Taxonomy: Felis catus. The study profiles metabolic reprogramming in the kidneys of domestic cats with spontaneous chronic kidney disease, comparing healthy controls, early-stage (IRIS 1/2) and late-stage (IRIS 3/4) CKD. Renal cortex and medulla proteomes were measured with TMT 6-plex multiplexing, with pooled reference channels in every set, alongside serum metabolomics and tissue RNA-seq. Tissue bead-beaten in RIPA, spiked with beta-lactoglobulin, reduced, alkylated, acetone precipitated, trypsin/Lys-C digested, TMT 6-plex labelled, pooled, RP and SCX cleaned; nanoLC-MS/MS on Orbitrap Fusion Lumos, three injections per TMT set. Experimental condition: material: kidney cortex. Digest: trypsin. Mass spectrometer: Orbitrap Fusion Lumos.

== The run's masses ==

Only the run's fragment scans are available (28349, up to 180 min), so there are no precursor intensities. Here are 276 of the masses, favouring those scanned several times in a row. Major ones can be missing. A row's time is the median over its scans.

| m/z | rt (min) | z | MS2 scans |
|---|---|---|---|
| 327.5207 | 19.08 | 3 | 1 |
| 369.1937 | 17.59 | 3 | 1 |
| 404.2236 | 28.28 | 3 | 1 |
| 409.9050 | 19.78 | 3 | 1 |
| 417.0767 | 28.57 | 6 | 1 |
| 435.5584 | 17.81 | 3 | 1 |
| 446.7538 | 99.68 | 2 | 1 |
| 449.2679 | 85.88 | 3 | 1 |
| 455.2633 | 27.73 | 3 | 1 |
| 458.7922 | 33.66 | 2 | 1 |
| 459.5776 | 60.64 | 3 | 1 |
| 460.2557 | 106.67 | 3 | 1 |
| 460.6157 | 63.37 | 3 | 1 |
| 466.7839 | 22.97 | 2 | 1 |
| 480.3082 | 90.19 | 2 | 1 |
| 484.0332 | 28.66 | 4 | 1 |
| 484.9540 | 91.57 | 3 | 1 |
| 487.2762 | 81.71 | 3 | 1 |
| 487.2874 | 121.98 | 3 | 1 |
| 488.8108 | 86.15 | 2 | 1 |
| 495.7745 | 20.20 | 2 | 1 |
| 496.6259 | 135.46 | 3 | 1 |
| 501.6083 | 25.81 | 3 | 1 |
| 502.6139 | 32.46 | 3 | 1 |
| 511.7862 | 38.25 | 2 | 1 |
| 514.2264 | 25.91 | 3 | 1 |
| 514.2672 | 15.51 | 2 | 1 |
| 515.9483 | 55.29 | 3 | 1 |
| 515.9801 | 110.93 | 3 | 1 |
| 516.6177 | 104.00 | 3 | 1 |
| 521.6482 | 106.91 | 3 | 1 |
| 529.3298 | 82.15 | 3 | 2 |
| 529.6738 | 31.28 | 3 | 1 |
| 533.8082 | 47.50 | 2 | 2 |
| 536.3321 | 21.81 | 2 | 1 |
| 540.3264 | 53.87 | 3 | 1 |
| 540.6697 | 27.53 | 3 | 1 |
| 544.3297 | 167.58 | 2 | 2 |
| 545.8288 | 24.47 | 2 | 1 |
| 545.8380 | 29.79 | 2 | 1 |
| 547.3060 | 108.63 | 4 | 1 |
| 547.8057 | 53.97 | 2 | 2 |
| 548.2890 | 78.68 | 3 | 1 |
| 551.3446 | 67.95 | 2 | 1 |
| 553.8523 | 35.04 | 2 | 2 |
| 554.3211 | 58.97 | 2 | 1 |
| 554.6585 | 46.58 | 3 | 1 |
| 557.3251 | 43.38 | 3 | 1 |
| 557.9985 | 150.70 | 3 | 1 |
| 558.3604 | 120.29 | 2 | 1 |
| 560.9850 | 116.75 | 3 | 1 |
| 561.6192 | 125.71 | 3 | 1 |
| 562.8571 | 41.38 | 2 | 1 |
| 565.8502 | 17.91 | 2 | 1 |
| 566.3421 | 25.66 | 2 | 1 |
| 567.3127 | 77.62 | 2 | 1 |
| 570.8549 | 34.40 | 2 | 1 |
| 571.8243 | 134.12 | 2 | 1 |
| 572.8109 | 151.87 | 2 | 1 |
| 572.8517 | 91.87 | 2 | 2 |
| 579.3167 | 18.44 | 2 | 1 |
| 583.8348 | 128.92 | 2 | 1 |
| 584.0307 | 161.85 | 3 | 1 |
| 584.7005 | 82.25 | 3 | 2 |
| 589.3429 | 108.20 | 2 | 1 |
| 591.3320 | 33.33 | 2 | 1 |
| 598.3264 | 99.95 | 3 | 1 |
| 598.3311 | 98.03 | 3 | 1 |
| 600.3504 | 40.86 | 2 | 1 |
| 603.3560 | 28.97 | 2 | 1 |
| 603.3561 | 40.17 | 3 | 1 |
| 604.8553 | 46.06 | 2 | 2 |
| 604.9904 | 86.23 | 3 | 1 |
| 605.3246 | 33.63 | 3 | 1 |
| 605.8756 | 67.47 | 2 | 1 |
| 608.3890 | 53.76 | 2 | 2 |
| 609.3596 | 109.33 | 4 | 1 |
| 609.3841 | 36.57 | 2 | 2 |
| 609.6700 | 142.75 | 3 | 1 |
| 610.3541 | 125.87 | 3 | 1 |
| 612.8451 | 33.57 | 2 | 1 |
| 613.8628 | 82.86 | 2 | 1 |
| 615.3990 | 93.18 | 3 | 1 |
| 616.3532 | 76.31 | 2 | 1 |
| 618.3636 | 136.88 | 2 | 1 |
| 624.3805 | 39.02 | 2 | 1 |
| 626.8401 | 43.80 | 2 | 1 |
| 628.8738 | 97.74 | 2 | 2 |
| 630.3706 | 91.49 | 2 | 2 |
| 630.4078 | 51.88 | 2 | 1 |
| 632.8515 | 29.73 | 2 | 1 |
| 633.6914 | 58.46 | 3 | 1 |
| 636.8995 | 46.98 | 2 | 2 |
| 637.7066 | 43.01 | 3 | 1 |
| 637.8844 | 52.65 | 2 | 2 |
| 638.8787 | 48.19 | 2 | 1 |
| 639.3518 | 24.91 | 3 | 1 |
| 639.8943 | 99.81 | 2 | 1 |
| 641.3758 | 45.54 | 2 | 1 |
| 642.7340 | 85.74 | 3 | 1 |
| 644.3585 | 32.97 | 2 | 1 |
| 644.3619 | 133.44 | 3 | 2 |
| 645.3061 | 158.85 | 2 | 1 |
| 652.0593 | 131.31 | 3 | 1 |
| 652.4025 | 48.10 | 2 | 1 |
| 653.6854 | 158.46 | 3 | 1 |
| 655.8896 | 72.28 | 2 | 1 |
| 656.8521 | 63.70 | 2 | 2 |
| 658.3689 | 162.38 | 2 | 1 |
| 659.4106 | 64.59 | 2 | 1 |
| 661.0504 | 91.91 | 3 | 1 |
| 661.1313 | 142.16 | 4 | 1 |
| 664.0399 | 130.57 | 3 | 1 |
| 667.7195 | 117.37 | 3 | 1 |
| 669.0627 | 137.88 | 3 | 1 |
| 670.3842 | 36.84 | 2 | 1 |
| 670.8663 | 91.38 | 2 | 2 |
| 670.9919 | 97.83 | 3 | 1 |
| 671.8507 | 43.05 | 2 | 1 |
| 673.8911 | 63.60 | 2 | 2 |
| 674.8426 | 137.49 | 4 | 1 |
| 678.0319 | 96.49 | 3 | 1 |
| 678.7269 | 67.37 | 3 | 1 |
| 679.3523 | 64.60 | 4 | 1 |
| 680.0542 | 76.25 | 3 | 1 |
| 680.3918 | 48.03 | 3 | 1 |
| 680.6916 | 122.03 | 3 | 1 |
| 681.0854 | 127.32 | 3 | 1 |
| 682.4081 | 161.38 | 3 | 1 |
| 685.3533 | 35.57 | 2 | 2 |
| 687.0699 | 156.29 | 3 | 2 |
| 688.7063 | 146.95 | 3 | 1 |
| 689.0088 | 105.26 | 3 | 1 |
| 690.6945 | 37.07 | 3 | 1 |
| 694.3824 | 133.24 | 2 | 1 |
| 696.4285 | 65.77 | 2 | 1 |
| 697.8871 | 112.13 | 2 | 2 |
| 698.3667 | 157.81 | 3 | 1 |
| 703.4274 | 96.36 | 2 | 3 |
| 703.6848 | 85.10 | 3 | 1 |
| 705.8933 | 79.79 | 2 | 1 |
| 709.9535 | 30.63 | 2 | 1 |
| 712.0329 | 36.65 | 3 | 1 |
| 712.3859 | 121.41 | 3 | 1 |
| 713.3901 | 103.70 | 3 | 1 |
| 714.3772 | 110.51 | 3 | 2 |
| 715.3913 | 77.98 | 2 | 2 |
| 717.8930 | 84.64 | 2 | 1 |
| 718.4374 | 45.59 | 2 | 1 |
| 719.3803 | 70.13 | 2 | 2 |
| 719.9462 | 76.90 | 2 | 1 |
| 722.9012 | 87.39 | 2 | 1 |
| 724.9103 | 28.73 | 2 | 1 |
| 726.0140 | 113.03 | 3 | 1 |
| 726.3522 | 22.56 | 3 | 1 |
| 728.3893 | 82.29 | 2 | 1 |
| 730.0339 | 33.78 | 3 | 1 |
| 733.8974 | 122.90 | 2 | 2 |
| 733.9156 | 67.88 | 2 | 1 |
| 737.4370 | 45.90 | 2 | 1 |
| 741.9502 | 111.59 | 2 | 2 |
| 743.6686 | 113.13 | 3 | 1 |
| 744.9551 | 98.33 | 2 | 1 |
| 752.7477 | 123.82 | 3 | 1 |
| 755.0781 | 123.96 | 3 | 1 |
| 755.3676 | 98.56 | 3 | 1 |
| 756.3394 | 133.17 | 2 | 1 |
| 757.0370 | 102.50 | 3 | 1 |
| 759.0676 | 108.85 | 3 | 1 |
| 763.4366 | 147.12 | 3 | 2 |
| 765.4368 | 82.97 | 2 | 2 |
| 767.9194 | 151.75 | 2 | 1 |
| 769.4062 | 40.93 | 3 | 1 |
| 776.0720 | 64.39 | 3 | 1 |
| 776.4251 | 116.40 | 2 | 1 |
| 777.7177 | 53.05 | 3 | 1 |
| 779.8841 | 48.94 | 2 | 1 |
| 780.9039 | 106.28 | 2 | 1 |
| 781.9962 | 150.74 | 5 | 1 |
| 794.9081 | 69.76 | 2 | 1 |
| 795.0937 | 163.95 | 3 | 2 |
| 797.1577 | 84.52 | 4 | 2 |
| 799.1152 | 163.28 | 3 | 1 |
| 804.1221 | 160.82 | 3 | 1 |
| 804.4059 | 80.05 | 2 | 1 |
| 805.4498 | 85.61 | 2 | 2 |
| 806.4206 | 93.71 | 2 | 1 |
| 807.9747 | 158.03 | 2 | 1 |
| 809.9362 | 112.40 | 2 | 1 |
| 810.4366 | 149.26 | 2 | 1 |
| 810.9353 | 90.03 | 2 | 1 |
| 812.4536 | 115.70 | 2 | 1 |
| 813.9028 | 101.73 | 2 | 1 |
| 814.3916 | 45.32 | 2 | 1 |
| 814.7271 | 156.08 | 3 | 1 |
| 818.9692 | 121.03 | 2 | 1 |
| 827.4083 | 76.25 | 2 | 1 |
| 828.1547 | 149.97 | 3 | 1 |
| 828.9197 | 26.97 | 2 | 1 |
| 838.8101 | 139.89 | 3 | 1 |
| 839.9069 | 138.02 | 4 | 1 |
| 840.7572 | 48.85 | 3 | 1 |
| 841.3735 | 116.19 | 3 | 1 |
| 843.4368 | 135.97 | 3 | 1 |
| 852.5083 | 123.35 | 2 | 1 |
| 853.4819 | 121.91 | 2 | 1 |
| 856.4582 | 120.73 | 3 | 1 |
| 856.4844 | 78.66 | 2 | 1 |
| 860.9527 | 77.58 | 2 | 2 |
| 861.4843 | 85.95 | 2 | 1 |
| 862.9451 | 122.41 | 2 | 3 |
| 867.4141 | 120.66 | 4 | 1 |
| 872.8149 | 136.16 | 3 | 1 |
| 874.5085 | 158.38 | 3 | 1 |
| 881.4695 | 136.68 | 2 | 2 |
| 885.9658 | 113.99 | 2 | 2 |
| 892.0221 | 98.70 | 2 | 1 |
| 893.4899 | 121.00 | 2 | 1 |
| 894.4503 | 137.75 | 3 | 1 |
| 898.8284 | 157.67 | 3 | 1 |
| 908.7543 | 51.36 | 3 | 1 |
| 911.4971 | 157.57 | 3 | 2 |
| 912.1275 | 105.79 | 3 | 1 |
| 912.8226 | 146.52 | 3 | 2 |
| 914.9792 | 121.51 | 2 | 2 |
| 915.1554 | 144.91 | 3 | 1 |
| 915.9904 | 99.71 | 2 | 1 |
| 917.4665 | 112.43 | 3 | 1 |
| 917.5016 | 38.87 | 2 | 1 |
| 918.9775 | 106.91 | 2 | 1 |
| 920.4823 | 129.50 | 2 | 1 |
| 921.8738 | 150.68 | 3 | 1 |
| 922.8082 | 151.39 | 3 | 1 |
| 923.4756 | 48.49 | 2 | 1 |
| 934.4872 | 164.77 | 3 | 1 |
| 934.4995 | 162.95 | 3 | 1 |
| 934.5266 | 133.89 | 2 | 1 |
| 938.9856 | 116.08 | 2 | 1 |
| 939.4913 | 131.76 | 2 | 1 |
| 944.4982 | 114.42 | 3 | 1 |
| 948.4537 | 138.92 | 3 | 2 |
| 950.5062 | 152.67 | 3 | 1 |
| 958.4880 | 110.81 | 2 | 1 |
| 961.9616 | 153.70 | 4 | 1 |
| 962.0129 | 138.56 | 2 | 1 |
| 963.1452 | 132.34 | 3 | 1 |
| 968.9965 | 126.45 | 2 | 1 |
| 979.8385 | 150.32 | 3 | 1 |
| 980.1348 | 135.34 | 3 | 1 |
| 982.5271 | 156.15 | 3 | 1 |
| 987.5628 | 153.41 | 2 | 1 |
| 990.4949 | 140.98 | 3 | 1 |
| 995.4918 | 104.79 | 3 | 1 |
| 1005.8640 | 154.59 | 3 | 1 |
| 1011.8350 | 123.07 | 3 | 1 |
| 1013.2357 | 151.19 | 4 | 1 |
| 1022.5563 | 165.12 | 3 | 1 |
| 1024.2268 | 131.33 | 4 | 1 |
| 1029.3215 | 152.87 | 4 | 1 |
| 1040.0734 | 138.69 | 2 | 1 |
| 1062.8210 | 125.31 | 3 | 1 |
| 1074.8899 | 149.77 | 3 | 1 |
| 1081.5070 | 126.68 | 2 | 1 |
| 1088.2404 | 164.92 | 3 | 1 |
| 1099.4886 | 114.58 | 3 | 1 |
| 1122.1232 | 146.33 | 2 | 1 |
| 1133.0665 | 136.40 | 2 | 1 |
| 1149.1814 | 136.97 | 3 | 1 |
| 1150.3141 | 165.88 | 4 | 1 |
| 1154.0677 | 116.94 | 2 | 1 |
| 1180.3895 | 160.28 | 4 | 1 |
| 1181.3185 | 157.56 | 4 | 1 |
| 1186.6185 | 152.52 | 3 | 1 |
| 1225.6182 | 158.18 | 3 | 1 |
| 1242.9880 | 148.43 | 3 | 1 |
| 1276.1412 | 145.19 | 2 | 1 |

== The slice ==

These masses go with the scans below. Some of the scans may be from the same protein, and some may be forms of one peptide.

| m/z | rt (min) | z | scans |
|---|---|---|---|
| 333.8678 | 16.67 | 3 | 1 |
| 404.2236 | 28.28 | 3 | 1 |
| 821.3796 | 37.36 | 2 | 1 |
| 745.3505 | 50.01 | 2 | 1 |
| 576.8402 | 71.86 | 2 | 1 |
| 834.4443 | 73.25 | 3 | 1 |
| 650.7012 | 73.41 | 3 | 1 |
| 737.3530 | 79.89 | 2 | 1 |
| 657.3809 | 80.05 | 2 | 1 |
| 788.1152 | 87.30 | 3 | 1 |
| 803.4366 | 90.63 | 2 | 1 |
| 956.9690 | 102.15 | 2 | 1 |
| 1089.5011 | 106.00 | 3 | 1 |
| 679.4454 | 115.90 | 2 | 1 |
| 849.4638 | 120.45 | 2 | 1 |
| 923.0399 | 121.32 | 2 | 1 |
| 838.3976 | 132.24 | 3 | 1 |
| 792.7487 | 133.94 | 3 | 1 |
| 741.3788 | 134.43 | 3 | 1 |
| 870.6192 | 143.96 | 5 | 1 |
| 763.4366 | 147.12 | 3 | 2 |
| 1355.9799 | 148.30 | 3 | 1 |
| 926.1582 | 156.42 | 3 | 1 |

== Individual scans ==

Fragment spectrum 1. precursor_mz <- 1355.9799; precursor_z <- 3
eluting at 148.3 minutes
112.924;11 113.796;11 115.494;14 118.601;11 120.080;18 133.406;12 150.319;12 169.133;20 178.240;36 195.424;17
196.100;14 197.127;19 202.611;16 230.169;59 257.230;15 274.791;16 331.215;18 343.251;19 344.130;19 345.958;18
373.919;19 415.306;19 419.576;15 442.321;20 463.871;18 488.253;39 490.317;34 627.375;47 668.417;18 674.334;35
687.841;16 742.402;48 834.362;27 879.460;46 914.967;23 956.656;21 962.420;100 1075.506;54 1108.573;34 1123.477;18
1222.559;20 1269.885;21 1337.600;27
Peptide matches:
  (+229.16)-EEWC(+57.02)QIFDGTDAC(+57.02)VTPVLTFEEVTQHDHNK(+229.16) selected as M+2 0.90
Marked peaks:
120.080  imm F
169.133  int PV-CO
197.127  int PV
230.169  intact tag
331.215  a1
488.253  b2
490.317  y2
627.375  y3
674.334  b3
742.402  y4
834.362  b4
879.460  y5
962.420  b5
1075.506  b6
1108.573  y7
1337.600  b8

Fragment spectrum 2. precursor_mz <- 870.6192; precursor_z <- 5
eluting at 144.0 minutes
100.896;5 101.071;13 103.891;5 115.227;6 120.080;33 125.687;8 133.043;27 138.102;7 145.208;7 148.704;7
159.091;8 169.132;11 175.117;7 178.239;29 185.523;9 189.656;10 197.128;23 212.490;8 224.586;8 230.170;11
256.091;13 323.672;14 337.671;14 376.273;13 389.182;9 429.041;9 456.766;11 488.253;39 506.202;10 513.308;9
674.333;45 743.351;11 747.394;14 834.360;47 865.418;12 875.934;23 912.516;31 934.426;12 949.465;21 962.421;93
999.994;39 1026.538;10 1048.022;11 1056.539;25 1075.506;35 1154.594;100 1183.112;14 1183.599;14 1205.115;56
Peptide matches:
  (+229.16)-EEWC(+57.02)QIFDGTDAC(+57.02)VTPVLTFEEVTQHDHNK(+229.16)ER 0.90
Marked peaks:
101.071  imm Q
120.080  imm F
133.043  imm C(cam)
159.091  imm W
169.132  int PV-CO
175.117  y1
197.128  int PV
230.170  intact tag
456.766  y5(2+)
488.253  b2
674.333  b3
834.360  b4
875.934  y12(2+)
912.516  y5
934.426  a5
949.465  y13(2+)
962.421  b5
999.994  y14(2+)
1048.022  y15-NH3(2+)
1056.539  y15(2+)
1075.506  b6
1154.594  y17(2+)
1205.115  y18(2+)

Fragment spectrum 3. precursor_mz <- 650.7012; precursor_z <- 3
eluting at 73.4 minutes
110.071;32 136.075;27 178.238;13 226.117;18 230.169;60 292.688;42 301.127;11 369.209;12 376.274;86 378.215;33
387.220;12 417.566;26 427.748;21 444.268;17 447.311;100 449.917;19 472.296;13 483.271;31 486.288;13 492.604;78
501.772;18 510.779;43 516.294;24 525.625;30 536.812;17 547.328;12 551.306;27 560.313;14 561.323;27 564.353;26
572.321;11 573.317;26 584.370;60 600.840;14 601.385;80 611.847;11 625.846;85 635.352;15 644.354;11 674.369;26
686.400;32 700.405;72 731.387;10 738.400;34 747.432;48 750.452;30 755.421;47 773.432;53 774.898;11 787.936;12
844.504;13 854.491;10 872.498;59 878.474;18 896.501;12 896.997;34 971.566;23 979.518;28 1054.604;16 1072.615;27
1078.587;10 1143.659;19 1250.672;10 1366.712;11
Peptide matches:
  (+229.16)-GQGTLSVVTMYHAK(+229.16) 0.98
Marked peaks:
110.071  imm H
136.075  imm Y
230.169  intact tag
292.688  y3(2+)
301.127  int YH
376.274  y1
387.220  int SVVT
447.311  y2
573.317  b4
584.370  y3
686.400  b5
747.432  y4
755.421  b6-H2O
773.432  b6
844.504  a7
854.491  b7-H2O
872.498  b7
878.474  y5
971.566  b8
979.518  y6
1054.604  b9-H2O
1072.615  b9
1078.587  y7
1366.712  b11

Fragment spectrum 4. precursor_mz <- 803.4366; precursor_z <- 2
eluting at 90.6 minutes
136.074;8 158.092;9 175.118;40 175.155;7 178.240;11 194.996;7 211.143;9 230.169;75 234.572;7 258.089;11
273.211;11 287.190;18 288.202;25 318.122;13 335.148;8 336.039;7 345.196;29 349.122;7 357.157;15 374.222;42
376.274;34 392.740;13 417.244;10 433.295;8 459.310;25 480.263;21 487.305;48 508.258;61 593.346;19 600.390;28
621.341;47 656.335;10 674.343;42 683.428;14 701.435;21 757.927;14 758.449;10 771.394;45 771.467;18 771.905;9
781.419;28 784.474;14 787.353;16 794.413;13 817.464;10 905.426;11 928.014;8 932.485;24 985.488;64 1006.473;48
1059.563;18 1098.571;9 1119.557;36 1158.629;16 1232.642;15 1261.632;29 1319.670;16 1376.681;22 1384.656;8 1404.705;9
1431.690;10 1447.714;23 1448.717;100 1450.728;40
Peptide matches:
  (+229.16)-GSIITTPC(+57.02)VIC(+57.02)R 0.99
Marked peaks:
158.092  y1-NH3
175.118  y1
230.169  intact tag
287.190  b1
318.122  y2-NH3
335.148  y2
357.157  int PC(+57.02)V
374.222  b2
459.310  a3
487.305  b3
600.390  b4
683.428  b5-H2O
701.435  b5
784.474  b6-H2O
787.353  y6-NH3
905.426  y7
1006.473  y8
1059.563  b8
1119.557  y9
1158.629  b9
1232.642  y10
1319.670  y11
Likely also present: (+229.16)-DYIPVDQEELR/2 at m/z 803.42, with y2 288.202, y3 417.244, b2 508.258, b3 621.341, y5 674.343, b5 817.464, b6 932.485, y8 985.488, y9 1098.571, y10 1261.632

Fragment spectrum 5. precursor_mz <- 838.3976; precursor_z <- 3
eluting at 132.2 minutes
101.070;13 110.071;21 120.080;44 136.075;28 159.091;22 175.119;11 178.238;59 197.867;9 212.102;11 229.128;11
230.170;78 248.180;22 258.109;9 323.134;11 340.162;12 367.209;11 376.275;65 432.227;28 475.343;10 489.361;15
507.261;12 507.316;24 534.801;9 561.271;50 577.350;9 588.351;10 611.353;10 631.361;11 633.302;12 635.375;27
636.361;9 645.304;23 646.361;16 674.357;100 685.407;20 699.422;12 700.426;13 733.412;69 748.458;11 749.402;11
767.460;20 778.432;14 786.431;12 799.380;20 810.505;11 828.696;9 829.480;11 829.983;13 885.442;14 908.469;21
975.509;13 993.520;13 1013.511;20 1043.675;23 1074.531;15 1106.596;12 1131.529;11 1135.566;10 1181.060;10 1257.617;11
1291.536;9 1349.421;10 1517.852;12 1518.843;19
Peptide matches:
  (+229.16)-SDELPNQMSM(+15.99)TDWPEMK(+229.16) 0.50
  (+229.16)-SDELPNQM(+15.99)SMTDWPEMK(+229.16) 0.50
Same sequence; the site is what is uncertain.
Marked peaks (top candidate):
101.070  imm Q
159.091  imm W
230.170  intact tag
340.162  int PNQ
367.209  y4(2+)
376.275  y1
432.227  b2
507.316  y2
561.271  b3
636.361  y3
646.361  a4
674.357  b4
733.412  y4
885.442  b6
1013.511  b7
1135.566  y7

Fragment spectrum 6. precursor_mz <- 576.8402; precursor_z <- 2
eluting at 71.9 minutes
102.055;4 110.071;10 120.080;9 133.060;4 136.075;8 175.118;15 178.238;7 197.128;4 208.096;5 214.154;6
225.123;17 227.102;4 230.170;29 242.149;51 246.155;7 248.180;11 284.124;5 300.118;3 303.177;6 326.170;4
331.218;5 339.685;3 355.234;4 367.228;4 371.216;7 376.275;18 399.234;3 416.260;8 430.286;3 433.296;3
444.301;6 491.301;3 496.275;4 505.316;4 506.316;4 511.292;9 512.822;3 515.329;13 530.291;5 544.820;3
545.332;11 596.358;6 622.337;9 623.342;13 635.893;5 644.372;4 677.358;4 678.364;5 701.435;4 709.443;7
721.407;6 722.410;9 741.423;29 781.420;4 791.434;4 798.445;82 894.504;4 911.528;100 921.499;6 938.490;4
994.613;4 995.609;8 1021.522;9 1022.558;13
Peptide matches:
  LQLGPEVLQR 0.99
Marked peaks:
102.055  imm E
175.118  y1
214.154  a2
225.123  b2-NH3
227.102  int PE
242.149  b2
284.124  int GPE
303.177  y2
326.170  int PEV
355.234  b3
371.216  y6(2+)
399.234  y3-NH3
416.260  y3
491.301  b5-H2O
511.292  y9-H2O(2+)
515.329  y4
644.372  y5
741.423  y6
781.420  y7-NH3
798.445  y7
894.504  y8-NH3
911.528  y8
1022.558  y9-NH3

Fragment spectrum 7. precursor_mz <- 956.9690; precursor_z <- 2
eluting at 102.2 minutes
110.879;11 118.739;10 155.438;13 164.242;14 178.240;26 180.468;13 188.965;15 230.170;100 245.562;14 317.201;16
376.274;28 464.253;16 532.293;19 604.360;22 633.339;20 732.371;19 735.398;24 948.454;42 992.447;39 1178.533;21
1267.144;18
Peptide matches:
  (+229.16)-STNEAMEWMNNK(+229.16) 0.99
Marked peaks:
230.170  intact tag
317.201  b1
376.274  y1
532.293  b3
604.360  y3
732.371  b5
735.398  y4
948.454  parent-NH3(2+)
992.447  b7
1178.533  b8

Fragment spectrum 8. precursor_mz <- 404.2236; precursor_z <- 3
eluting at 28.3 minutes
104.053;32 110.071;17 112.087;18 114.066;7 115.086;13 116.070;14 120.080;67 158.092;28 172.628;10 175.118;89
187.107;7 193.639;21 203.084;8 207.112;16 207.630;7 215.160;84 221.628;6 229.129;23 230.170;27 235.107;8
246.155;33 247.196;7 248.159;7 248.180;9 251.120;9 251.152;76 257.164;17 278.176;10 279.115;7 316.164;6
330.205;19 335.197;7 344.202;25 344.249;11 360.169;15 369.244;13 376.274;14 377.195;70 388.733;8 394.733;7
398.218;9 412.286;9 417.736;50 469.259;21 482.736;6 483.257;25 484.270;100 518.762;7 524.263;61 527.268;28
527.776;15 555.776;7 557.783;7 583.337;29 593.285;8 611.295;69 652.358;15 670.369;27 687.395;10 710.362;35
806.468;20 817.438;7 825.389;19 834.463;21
Peptide matches:
  (+229.16)-RDVSFMAR 0.99
Marked peaks:
104.053  imm M
112.087  imm R-NH3
120.080  imm F
158.092  y1-NH3
175.118  y1
187.107  int VS
193.639  b1(2+)
203.084  int MA
207.112  int SF-CO
229.129  y2-NH3
230.170  intact tag
235.107  int SF
246.155  y2
251.120  int FM-CO
251.152  b2(2+)
279.115  int FM
335.197  b4-H2O(2+)
344.202  b4(2+)
360.169  y3-NH3
377.195  y3
398.218  parent-H2O(3+)
417.736  b5(2+)
483.257  b6(2+)
484.270  b2-NH3
524.263  y4
583.337  b3-NH3
593.285  y5-H2O
611.295  y5
670.369  b4-NH3
687.395  b4
710.362  y6
806.468  a5
817.438  b5-NH3
825.389  y7
834.463  b5

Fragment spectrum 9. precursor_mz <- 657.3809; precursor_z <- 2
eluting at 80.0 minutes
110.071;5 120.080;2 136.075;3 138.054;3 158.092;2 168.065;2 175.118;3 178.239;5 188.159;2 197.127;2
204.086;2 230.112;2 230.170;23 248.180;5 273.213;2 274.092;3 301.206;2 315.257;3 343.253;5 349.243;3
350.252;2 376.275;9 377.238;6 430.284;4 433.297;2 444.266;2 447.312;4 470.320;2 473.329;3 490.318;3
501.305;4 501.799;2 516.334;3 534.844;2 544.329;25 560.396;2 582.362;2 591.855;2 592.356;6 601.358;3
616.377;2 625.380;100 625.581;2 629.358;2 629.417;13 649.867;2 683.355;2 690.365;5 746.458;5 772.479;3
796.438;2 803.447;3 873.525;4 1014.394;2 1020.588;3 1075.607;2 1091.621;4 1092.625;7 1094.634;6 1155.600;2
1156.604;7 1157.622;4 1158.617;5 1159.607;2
Peptide matches: none found

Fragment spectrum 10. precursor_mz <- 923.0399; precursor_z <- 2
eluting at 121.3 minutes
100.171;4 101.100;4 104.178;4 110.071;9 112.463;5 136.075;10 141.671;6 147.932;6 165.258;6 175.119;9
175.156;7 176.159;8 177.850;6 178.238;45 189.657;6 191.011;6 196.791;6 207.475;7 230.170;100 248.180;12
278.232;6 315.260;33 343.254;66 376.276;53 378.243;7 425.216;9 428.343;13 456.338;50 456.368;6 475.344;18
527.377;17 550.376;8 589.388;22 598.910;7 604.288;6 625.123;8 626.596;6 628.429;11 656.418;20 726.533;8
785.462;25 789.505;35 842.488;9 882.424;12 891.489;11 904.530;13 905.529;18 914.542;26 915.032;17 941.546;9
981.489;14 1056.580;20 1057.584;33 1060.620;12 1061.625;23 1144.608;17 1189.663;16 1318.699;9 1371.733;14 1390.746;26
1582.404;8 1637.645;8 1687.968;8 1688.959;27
Peptide matches:
  (+229.16)-LIAEEGVDSLNVK(+229.16) 0.99
Marked peaks:
230.170  intact tag
315.260  a1
343.254  b1
376.276  y1
428.343  a2
456.338  b2
475.344  y2
527.377  b3
589.388  y3
656.418  b4
785.462  b5
789.505  y5
842.488  b6
904.530  y6
941.546  b7
1056.580  b8
1060.620  y8
1189.663  y9
1318.699  y10
1371.733  y11-H2O

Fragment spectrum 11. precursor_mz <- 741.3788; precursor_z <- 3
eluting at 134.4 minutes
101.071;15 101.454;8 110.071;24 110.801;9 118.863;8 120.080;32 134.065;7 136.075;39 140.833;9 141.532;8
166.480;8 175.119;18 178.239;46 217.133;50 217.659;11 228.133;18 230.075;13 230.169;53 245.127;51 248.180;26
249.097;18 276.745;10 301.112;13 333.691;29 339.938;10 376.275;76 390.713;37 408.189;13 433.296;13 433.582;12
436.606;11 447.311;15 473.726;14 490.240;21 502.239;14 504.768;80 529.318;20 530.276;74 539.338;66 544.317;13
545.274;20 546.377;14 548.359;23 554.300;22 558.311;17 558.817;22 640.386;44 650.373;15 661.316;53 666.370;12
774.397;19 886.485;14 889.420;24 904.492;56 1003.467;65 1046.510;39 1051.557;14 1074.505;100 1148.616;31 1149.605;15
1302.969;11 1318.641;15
Peptide matches:
  (+229.16)-GQN(+0.98)MLDGGAPFYTTYK(+229.16) 0.85
  (+229.16)-GQ(+0.98)NMLDGGAPFYTTYK(+229.16) 0.15
Same sequence; the site is what is uncertain.
Marked peaks (top candidate):
101.071  imm Q
120.080  imm F
136.075  imm Y
217.133  int PF-CO
230.075  int DGG
230.169  intact tag
245.127  int PF
301.112  int DGGA
376.275  y1
408.189  int PFY
530.276  b3
539.338  y2
640.386  y3
661.316  b4
774.397  b5
886.485  y5-H2O
889.420  b6
904.492  y5
1003.467  b8
1046.510  a9
1051.557  y6
1074.505  b9
1148.616  y7

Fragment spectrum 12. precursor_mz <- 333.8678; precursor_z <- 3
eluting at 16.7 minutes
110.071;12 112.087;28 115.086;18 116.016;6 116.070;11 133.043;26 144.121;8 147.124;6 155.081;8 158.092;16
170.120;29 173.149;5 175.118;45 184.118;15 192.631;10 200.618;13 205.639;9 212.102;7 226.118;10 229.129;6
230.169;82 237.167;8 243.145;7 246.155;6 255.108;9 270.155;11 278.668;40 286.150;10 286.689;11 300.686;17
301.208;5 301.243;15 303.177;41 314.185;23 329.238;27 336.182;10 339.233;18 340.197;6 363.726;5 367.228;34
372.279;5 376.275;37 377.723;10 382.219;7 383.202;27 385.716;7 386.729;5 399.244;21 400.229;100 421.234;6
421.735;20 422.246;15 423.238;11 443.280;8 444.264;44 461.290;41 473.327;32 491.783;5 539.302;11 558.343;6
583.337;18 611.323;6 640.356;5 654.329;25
Peptide matches:
  (+229.16)-VDRPGAR 0.99
Marked peaks:
112.087  imm R-NH3
155.081  int PG
158.092  y1-NH3
175.118  y1
200.618  y4(2+)
226.118  int PGA
229.129  y2-NH3
230.169  intact tag
246.155  y2
270.155  y5-NH3(2+)
278.668  y5(2+)
286.150  y3-NH3
300.686  b3(2+)
301.243  a1
303.177  y3
329.238  b1
336.182  y6(2+)
377.723  b5(2+)
382.219  y4-H2O
383.202  y4-NH3
400.229  y4
444.264  b2
539.302  y5-NH3
583.337  b3-NH3
654.329  y6-NH3

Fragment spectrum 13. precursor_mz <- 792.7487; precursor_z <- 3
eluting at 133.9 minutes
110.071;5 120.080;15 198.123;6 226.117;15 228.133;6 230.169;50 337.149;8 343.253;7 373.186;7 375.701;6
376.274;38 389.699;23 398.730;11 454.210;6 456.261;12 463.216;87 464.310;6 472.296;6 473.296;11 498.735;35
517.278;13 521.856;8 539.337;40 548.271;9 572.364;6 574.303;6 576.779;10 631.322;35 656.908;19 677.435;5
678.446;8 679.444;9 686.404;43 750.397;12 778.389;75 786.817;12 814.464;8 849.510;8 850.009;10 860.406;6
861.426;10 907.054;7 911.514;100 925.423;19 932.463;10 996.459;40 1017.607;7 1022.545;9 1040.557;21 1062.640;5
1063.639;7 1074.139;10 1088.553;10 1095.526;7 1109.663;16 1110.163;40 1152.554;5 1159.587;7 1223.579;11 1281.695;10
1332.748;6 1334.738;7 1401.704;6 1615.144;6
Peptide matches:
  (+229.16)-TADGGFM(+15.99)AVGAIEPQFYK(+229.16) 0.99
Marked peaks:
120.080  imm F
198.123  int PQ-CO
226.117  int PQ
228.133  int AVG
230.169  intact tag
373.186  int PQF
376.274  y1
456.261  y5(2+)
517.278  b3
539.337  y2
574.303  b4
631.322  b5
686.404  y3
750.397  a6
778.389  b6
814.464  y4
861.426  b7-CH4SO
911.514  y5
925.423  b7
932.463  b8-CH4SO
996.459  b8
1022.545  y6-H2O
1040.557  y6
1088.553  b10-CH4SO
1095.526  b9
1152.554  b10
1159.587  b11-CH4SO
1223.579  b11
1281.695  y9

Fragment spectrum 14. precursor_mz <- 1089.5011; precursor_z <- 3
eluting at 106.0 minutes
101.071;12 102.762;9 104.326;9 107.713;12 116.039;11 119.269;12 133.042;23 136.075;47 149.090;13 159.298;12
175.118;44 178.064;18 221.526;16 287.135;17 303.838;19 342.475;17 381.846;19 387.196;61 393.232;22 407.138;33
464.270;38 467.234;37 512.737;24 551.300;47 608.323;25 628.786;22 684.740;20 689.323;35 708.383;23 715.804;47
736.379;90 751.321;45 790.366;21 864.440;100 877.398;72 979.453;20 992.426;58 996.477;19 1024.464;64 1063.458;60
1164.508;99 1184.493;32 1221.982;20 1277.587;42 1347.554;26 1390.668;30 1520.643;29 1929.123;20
Peptide matches:
  (+229.16)-YASGQQC(+57.02)C(+57.02)YTAAGTQLLTADSTGGSTPDR 0.99
Marked peaks:
101.071  imm Q
133.042  imm C(cam)
136.075  imm Y
175.118  y1
287.135  int GTQ
387.196  y3
393.232  b1
464.270  b2
551.300  b3
608.323  b4
689.323  y7
708.383  a5
736.379  b5
790.366  y8
864.440  b6
877.398  y9
992.426  y10
996.477  a7
1024.464  b7
1063.458  y11
1164.508  y12
1184.493  b8
1277.587  y13
1347.554  b9
1390.668  y14

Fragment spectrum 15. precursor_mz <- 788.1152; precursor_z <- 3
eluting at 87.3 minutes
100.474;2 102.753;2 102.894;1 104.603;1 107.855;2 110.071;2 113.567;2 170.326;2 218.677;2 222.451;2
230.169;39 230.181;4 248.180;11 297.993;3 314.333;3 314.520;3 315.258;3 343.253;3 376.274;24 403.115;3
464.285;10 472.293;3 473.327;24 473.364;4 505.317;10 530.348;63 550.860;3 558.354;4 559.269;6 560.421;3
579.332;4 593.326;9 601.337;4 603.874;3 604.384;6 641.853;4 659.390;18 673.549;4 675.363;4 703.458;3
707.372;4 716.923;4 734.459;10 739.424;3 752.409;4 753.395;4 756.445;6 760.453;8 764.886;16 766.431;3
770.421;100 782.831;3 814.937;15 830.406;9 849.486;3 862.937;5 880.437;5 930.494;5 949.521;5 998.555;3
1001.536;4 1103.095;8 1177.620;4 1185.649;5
Peptide matches:
  (+229.16)-IEELSEPEK(+229.16)DGISTK(+229.16) 0.99
Marked peaks:
230.169  intact tag
315.258  a1
343.253  b1
376.274  y1
472.293  b2
601.337  b3
603.874  y7(2+)
659.390  y8-H2O(2+)
716.923  y9(2+)
734.459  y5
814.937  b10(2+)
849.486  y6
930.494  b6
1001.536  y14-H2O(2+)

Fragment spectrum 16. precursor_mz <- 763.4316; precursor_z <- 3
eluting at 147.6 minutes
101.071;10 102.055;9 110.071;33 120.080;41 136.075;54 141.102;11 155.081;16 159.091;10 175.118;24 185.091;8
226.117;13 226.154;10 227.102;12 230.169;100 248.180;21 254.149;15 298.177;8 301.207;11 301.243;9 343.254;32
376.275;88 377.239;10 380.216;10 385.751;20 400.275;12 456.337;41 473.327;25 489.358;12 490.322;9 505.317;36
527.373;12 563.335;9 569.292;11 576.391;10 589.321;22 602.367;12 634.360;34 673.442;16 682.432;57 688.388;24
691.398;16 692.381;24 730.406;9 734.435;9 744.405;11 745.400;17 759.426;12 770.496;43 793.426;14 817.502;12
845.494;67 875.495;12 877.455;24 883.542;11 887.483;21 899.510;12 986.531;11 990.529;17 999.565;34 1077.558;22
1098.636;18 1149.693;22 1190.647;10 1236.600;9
Peptide matches:
  (+229.16)-LLPEYPGVLSDIQEEK(+229.16) 0.99
Marked peaks:
101.071  imm Q
102.055  imm E
136.075  imm Y
155.081  int PG
227.102  int PE
230.169  intact tag
254.149  int PGV
343.254  b1
376.275  y1
456.337  b2
505.317  y2
569.292  int PGVLSD
634.360  y3
682.432  b4
744.405  y4-H2O
817.502  a5
845.494  b5
875.495  y5
990.529  y6
999.565  b7
1077.558  y7
1098.636  b8
1190.647  y8

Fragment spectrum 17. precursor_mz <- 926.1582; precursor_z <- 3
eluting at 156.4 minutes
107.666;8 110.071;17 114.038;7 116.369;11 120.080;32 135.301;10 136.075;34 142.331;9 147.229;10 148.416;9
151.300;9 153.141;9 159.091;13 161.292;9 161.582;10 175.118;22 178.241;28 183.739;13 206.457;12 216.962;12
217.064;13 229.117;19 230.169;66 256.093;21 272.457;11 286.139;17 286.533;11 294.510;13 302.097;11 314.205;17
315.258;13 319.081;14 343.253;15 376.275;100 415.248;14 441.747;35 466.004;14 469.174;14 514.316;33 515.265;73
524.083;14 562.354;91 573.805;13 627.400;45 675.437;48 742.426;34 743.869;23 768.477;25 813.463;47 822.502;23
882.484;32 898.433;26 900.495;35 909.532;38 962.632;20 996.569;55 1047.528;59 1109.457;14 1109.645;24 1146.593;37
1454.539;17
Peptide matches:
  (+229.16)-GQVIDASM(+15.99)VEGTAYLSSFLWK(+229.16) 0.99
Marked peaks:
120.080  imm F
136.075  imm Y
159.091  imm W
229.117  int ID
230.169  intact tag
286.139  int VEG
376.275  y1
415.248  b2
514.316  b3
562.354  y2
627.400  b4
675.437  y3
742.426  b5
813.463  b6
822.502  y4
882.484  b7-H2O
900.495  b7
909.532  y5
996.569  y6
1047.528  b8
1109.645  y7
1146.593  b9

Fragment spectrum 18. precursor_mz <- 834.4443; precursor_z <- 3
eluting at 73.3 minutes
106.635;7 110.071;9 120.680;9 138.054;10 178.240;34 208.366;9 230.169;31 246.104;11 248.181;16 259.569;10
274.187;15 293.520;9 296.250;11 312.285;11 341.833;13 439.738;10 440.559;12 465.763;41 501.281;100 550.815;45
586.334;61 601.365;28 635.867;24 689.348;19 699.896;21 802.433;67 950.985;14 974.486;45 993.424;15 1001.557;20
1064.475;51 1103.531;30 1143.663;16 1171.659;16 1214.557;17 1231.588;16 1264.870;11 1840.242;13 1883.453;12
Peptide matches:
  (+229.16)-DRGTGLTAVAVQEGNSDVVEVR 0.90
Marked peaks:
230.169  intact tag
274.187  y2
465.763  b7(2+)
501.281  b8(2+)
550.815  b9(2+)
586.334  b10(2+)
601.365  y5
635.867  b11(2+)
699.896  b12(2+)
950.985  b17(2+)
974.486  y9
1001.557  b8
1103.531  y10
1143.663  a10
1171.659  b10
1214.557  y11-NH3
1231.588  y11

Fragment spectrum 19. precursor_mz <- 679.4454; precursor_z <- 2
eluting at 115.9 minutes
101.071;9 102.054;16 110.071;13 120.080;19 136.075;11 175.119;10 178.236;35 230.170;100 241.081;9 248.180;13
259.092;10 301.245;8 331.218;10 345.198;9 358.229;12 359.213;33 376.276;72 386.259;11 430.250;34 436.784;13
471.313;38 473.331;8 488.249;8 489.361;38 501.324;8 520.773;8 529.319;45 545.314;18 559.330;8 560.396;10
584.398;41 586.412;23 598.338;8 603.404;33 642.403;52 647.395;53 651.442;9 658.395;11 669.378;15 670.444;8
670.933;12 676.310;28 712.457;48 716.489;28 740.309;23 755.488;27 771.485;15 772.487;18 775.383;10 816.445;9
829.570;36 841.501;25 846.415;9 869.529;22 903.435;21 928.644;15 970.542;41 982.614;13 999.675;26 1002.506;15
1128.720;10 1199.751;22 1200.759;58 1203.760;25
Peptide matches:
  (+229.16)-EAVLLNLK(+229.16) 0.99
Marked peaks:
102.054  imm E
230.170  intact tag
331.218  a1
359.213  b1
376.276  y1
430.250  b2
489.361  y2
501.324  a3
529.319  b3
603.404  y3
642.403  b4
670.444  parent-H2O(2+)
670.933  parent-NH3(2+)
716.489  y4
755.488  b5
829.570  y5
869.529  b6
928.644  y6
982.614  b7
999.675  y7

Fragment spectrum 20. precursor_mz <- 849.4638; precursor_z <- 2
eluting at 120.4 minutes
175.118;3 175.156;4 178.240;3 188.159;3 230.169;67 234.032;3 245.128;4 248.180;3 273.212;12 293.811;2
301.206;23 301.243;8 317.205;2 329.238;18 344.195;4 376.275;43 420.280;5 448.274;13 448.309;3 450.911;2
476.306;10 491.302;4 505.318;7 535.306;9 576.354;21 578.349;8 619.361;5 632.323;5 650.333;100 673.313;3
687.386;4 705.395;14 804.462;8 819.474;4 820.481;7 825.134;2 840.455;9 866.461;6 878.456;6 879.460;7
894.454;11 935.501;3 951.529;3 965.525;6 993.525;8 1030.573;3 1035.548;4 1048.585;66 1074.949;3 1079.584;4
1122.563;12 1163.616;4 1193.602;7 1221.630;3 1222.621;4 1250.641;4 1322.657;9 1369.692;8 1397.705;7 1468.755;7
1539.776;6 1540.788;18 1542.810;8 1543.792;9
Peptide matches:
  (+229.16)-AFSDPFVEAEK(+229.16) 0.99
Marked peaks:
230.169  intact tag
245.128  int PF
273.212  a1
301.206  b1
344.195  int PFV
376.275  y1
420.280  a2
448.274  b2
505.318  y2
535.306  b3
576.354  y3
632.323  b4-H2O
650.333  b4
673.313  int PFVEAE
687.386  y4-H2O
705.395  y4
804.462  y5
840.455  parent-H2O(2+)
866.461  a6
894.454  b6
951.529  y6
965.525  a7
993.525  b7
1030.573  y7-H2O
1048.585  y7
1122.563  b8
1163.616  y8
1193.602  b9
1250.641  y9
1397.705  y10
Likely also present: (+229.16)-VFWTDTVQDK(+229.16)/2 at m/z 848.97, with b2 476.306, y2 491.302, y3 619.361, y5 819.474, b5 878.456, y7 1035.548, y8 1221.630

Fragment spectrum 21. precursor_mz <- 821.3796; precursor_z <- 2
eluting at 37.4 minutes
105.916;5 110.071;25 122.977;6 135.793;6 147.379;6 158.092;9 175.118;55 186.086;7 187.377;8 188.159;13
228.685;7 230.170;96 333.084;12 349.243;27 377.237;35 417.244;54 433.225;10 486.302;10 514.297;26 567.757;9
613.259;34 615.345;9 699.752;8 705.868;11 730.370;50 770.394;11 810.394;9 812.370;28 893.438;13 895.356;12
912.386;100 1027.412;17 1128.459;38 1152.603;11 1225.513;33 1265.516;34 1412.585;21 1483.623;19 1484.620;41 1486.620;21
Peptide matches:
  (+229.16)-FHTDYGC(+57.02)DIER 0.99
Marked peaks:
110.071  imm H
158.092  y1-NH3
175.118  y1
230.170  intact tag
333.084  int GC(+57.02)D
349.243  a1
377.237  b1
417.244  y3
486.302  a2
514.297  b2
613.259  b8(2+)
615.345  b3
730.370  b4
812.370  parent-H2O(2+)
893.438  b5
895.356  y7-NH3
912.386  y7
1027.412  y8
1128.459  y9
1225.513  b8
1265.516  y10

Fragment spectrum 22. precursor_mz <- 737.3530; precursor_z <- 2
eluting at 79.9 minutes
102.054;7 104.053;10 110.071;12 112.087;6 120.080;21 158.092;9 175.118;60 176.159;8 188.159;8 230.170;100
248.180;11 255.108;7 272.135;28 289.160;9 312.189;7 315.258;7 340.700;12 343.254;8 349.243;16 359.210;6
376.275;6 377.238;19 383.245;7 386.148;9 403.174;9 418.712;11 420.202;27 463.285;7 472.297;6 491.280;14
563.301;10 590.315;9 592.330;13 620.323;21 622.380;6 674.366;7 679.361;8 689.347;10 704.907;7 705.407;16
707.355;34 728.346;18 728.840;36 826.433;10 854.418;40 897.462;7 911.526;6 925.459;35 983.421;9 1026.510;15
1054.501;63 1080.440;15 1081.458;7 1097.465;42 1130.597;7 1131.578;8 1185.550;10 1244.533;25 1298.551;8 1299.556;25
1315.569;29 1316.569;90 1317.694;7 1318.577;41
Peptide matches:
  (+229.16)-FNESFAEMNR 0.99
Marked peaks:
102.054  imm E
104.053  imm M
112.087  imm R-NH3
120.080  imm F
158.092  y1-NH3
175.118  y1
230.170  intact tag
272.135  y2-NH3
289.160  y2
349.243  a1
377.238  b1
403.174  y3-NH3
420.202  y3
463.285  a2
491.280  b2
592.330  a3
620.323  b3
679.361  a4
689.347  b4-H2O
707.355  b4
728.346  parent-H2O(2+)
728.840  parent-NH3(2+)
826.433  a5
854.418  b5
897.462  a6
925.459  b6
983.421  y8
1026.510  a7
1054.501  b7
1080.440  y9-NH3
1097.465  y9
1185.550  b8

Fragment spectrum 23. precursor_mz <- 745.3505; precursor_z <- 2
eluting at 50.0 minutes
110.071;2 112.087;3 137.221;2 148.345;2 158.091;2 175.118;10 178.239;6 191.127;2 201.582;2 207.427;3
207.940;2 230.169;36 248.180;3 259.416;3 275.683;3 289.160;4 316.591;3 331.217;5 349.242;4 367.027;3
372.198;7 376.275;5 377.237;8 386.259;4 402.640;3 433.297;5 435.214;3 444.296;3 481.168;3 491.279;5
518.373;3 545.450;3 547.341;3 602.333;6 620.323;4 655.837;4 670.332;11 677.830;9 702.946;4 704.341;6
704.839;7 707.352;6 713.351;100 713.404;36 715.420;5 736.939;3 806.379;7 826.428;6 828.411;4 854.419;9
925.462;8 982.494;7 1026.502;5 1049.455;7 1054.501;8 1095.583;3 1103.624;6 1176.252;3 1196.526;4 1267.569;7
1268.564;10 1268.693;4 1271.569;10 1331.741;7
Relative to scan 22, the neutral mass is about 16.00 Da heavier. The peaks in common include scan 22's b2, b3, b4, b5, b6, b7, y1 and y2.
Peptide matches:
  (+229.16)-FNESFAEM(+15.99)NR 0.90
Marked peaks:
112.087  imm R-NH3
158.091  y1-NH3
175.118  y1
230.169  intact tag
289.160  y2
349.242  a1
372.198  y3-CH4SO
377.237  b1
491.279  b2
620.323  b3
707.352  b4
713.351  parent-CH4SO(2+)
806.379  y7-CH4SO
826.428  a5
854.419  b5
925.462  b6
1026.502  a7
1049.455  y9-CH4SO
1054.501  b7

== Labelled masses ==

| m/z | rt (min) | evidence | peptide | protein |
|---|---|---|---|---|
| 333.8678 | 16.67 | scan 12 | (+229.16)-VDRPGAR | SLC45A2 |
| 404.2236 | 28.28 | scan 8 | (+229.16)-RDVSFMAR | SLC45A2 |
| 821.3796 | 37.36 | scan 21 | (+229.16)-FHTDYGC(+57.02)DIER | SUSD2 |
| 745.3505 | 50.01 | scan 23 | (+229.16)-FNESFAEM(+15.99)NR | COX4I1 |
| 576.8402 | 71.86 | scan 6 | LQLGPEVLQR | SLC45A2 |
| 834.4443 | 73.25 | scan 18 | (+229.16)-DRGTGLTAVAVQEGNSDVVEVR | SUSD2 |
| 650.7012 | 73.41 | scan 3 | (+229.16)-GQGTLSVVTMYHAK(+229.16) | Complement C3 (A0ABI8ASK7) |
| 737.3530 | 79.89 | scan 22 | (+229.16)-FNESFAEMNR | COX4I1 |
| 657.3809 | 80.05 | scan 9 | unlabelled | - |
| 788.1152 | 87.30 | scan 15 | (+229.16)-IEELSEPEK(+229.16)DGISTK(+229.16) | Complement C3 (A0ABI8ASK7) |
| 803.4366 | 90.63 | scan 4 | (+229.16)-GSIITTPC(+57.02)VIC(+57.02)R | DNAJA3 |
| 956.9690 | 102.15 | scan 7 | (+229.16)-STNEAMEWMNNK(+229.16) | HSPA4 |
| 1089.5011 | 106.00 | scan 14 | (+229.16)-YASGQQC(+57.02)C(+57.02)YTAAGTQLLTADSTGGSTPDR | SUSD2 |
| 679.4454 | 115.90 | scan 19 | (+229.16)-EAVLLNLK(+229.16) | MRPL44 |
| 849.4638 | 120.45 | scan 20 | (+229.16)-AFSDPFVEAEK(+229.16) | HSPA4 |
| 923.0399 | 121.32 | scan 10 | (+229.16)-LIAEEGVDSLNVK(+229.16) | LETM1 |
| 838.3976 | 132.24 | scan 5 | (+229.16)-SDELPNQMSM(+15.99)TDWPEMK(+229.16) (site uncertain) | SLC45A2 |
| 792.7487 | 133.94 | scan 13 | (+229.16)-TADGGFM(+15.99)AVGAIEPQFYK(+229.16) | SLC45A2 |
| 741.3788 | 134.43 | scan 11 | (+229.16)-GQN(+0.98)MLDGGAPFYTTYK(+229.16) (site uncertain) | SLC45A2 |
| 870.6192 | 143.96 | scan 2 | (+229.16)-EEWC(+57.02)QIFDGTDAC(+57.02)VTPVLTFEEVTQHDHNK(+229.16)ER | SLC45A2 |
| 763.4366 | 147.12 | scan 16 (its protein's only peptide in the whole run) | (+229.16)-LLPEYPGVLSDIQEEK(+229.16) | DHFR (rests on one peptide) |
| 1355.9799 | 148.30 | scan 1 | (+229.16)-EEWC(+57.02)QIFDGTDAC(+57.02)VTPVLTFEEVTQHDHNK(+229.16) selected as M+2 | SLC45A2 |
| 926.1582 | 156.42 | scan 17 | (+229.16)-GQVIDASM(+15.99)VEGTAYLSSFLWK(+229.16) | SLC45A2 |

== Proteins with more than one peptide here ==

- Scans 1, 2, 5, 6, 8, 11, 12, 13 and 17: 9 peptides of Alpha-methylacyl-CoA racemase (SLC45A2, A0ABI7Y157). These scans cover residues 34-48, 88-97, 177-197, 209-242, 252-268 and 281-312 of its 362 residues.
- Scans 3 and 15: 2 peptides of Complement C3 (C3, A0ABI8ASK7). These scans cover residues 776-790 and 1416-1429 of its 1741 residues.
- Scans 7 and 20: 2 peptides of Heat shock 70 kDa protein 4 (HSPA4, A0ABI7ZTF3). These scans cover residues 74-84 and 755-766 of its 858 residues.
- Scans 14, 18 and 21: 3 peptides of Sushi domain containing 2 (SUSD2, A0ABI7ZJR8). These scans cover residues 328-338, 361-389 and 499-520 of its 823 residues.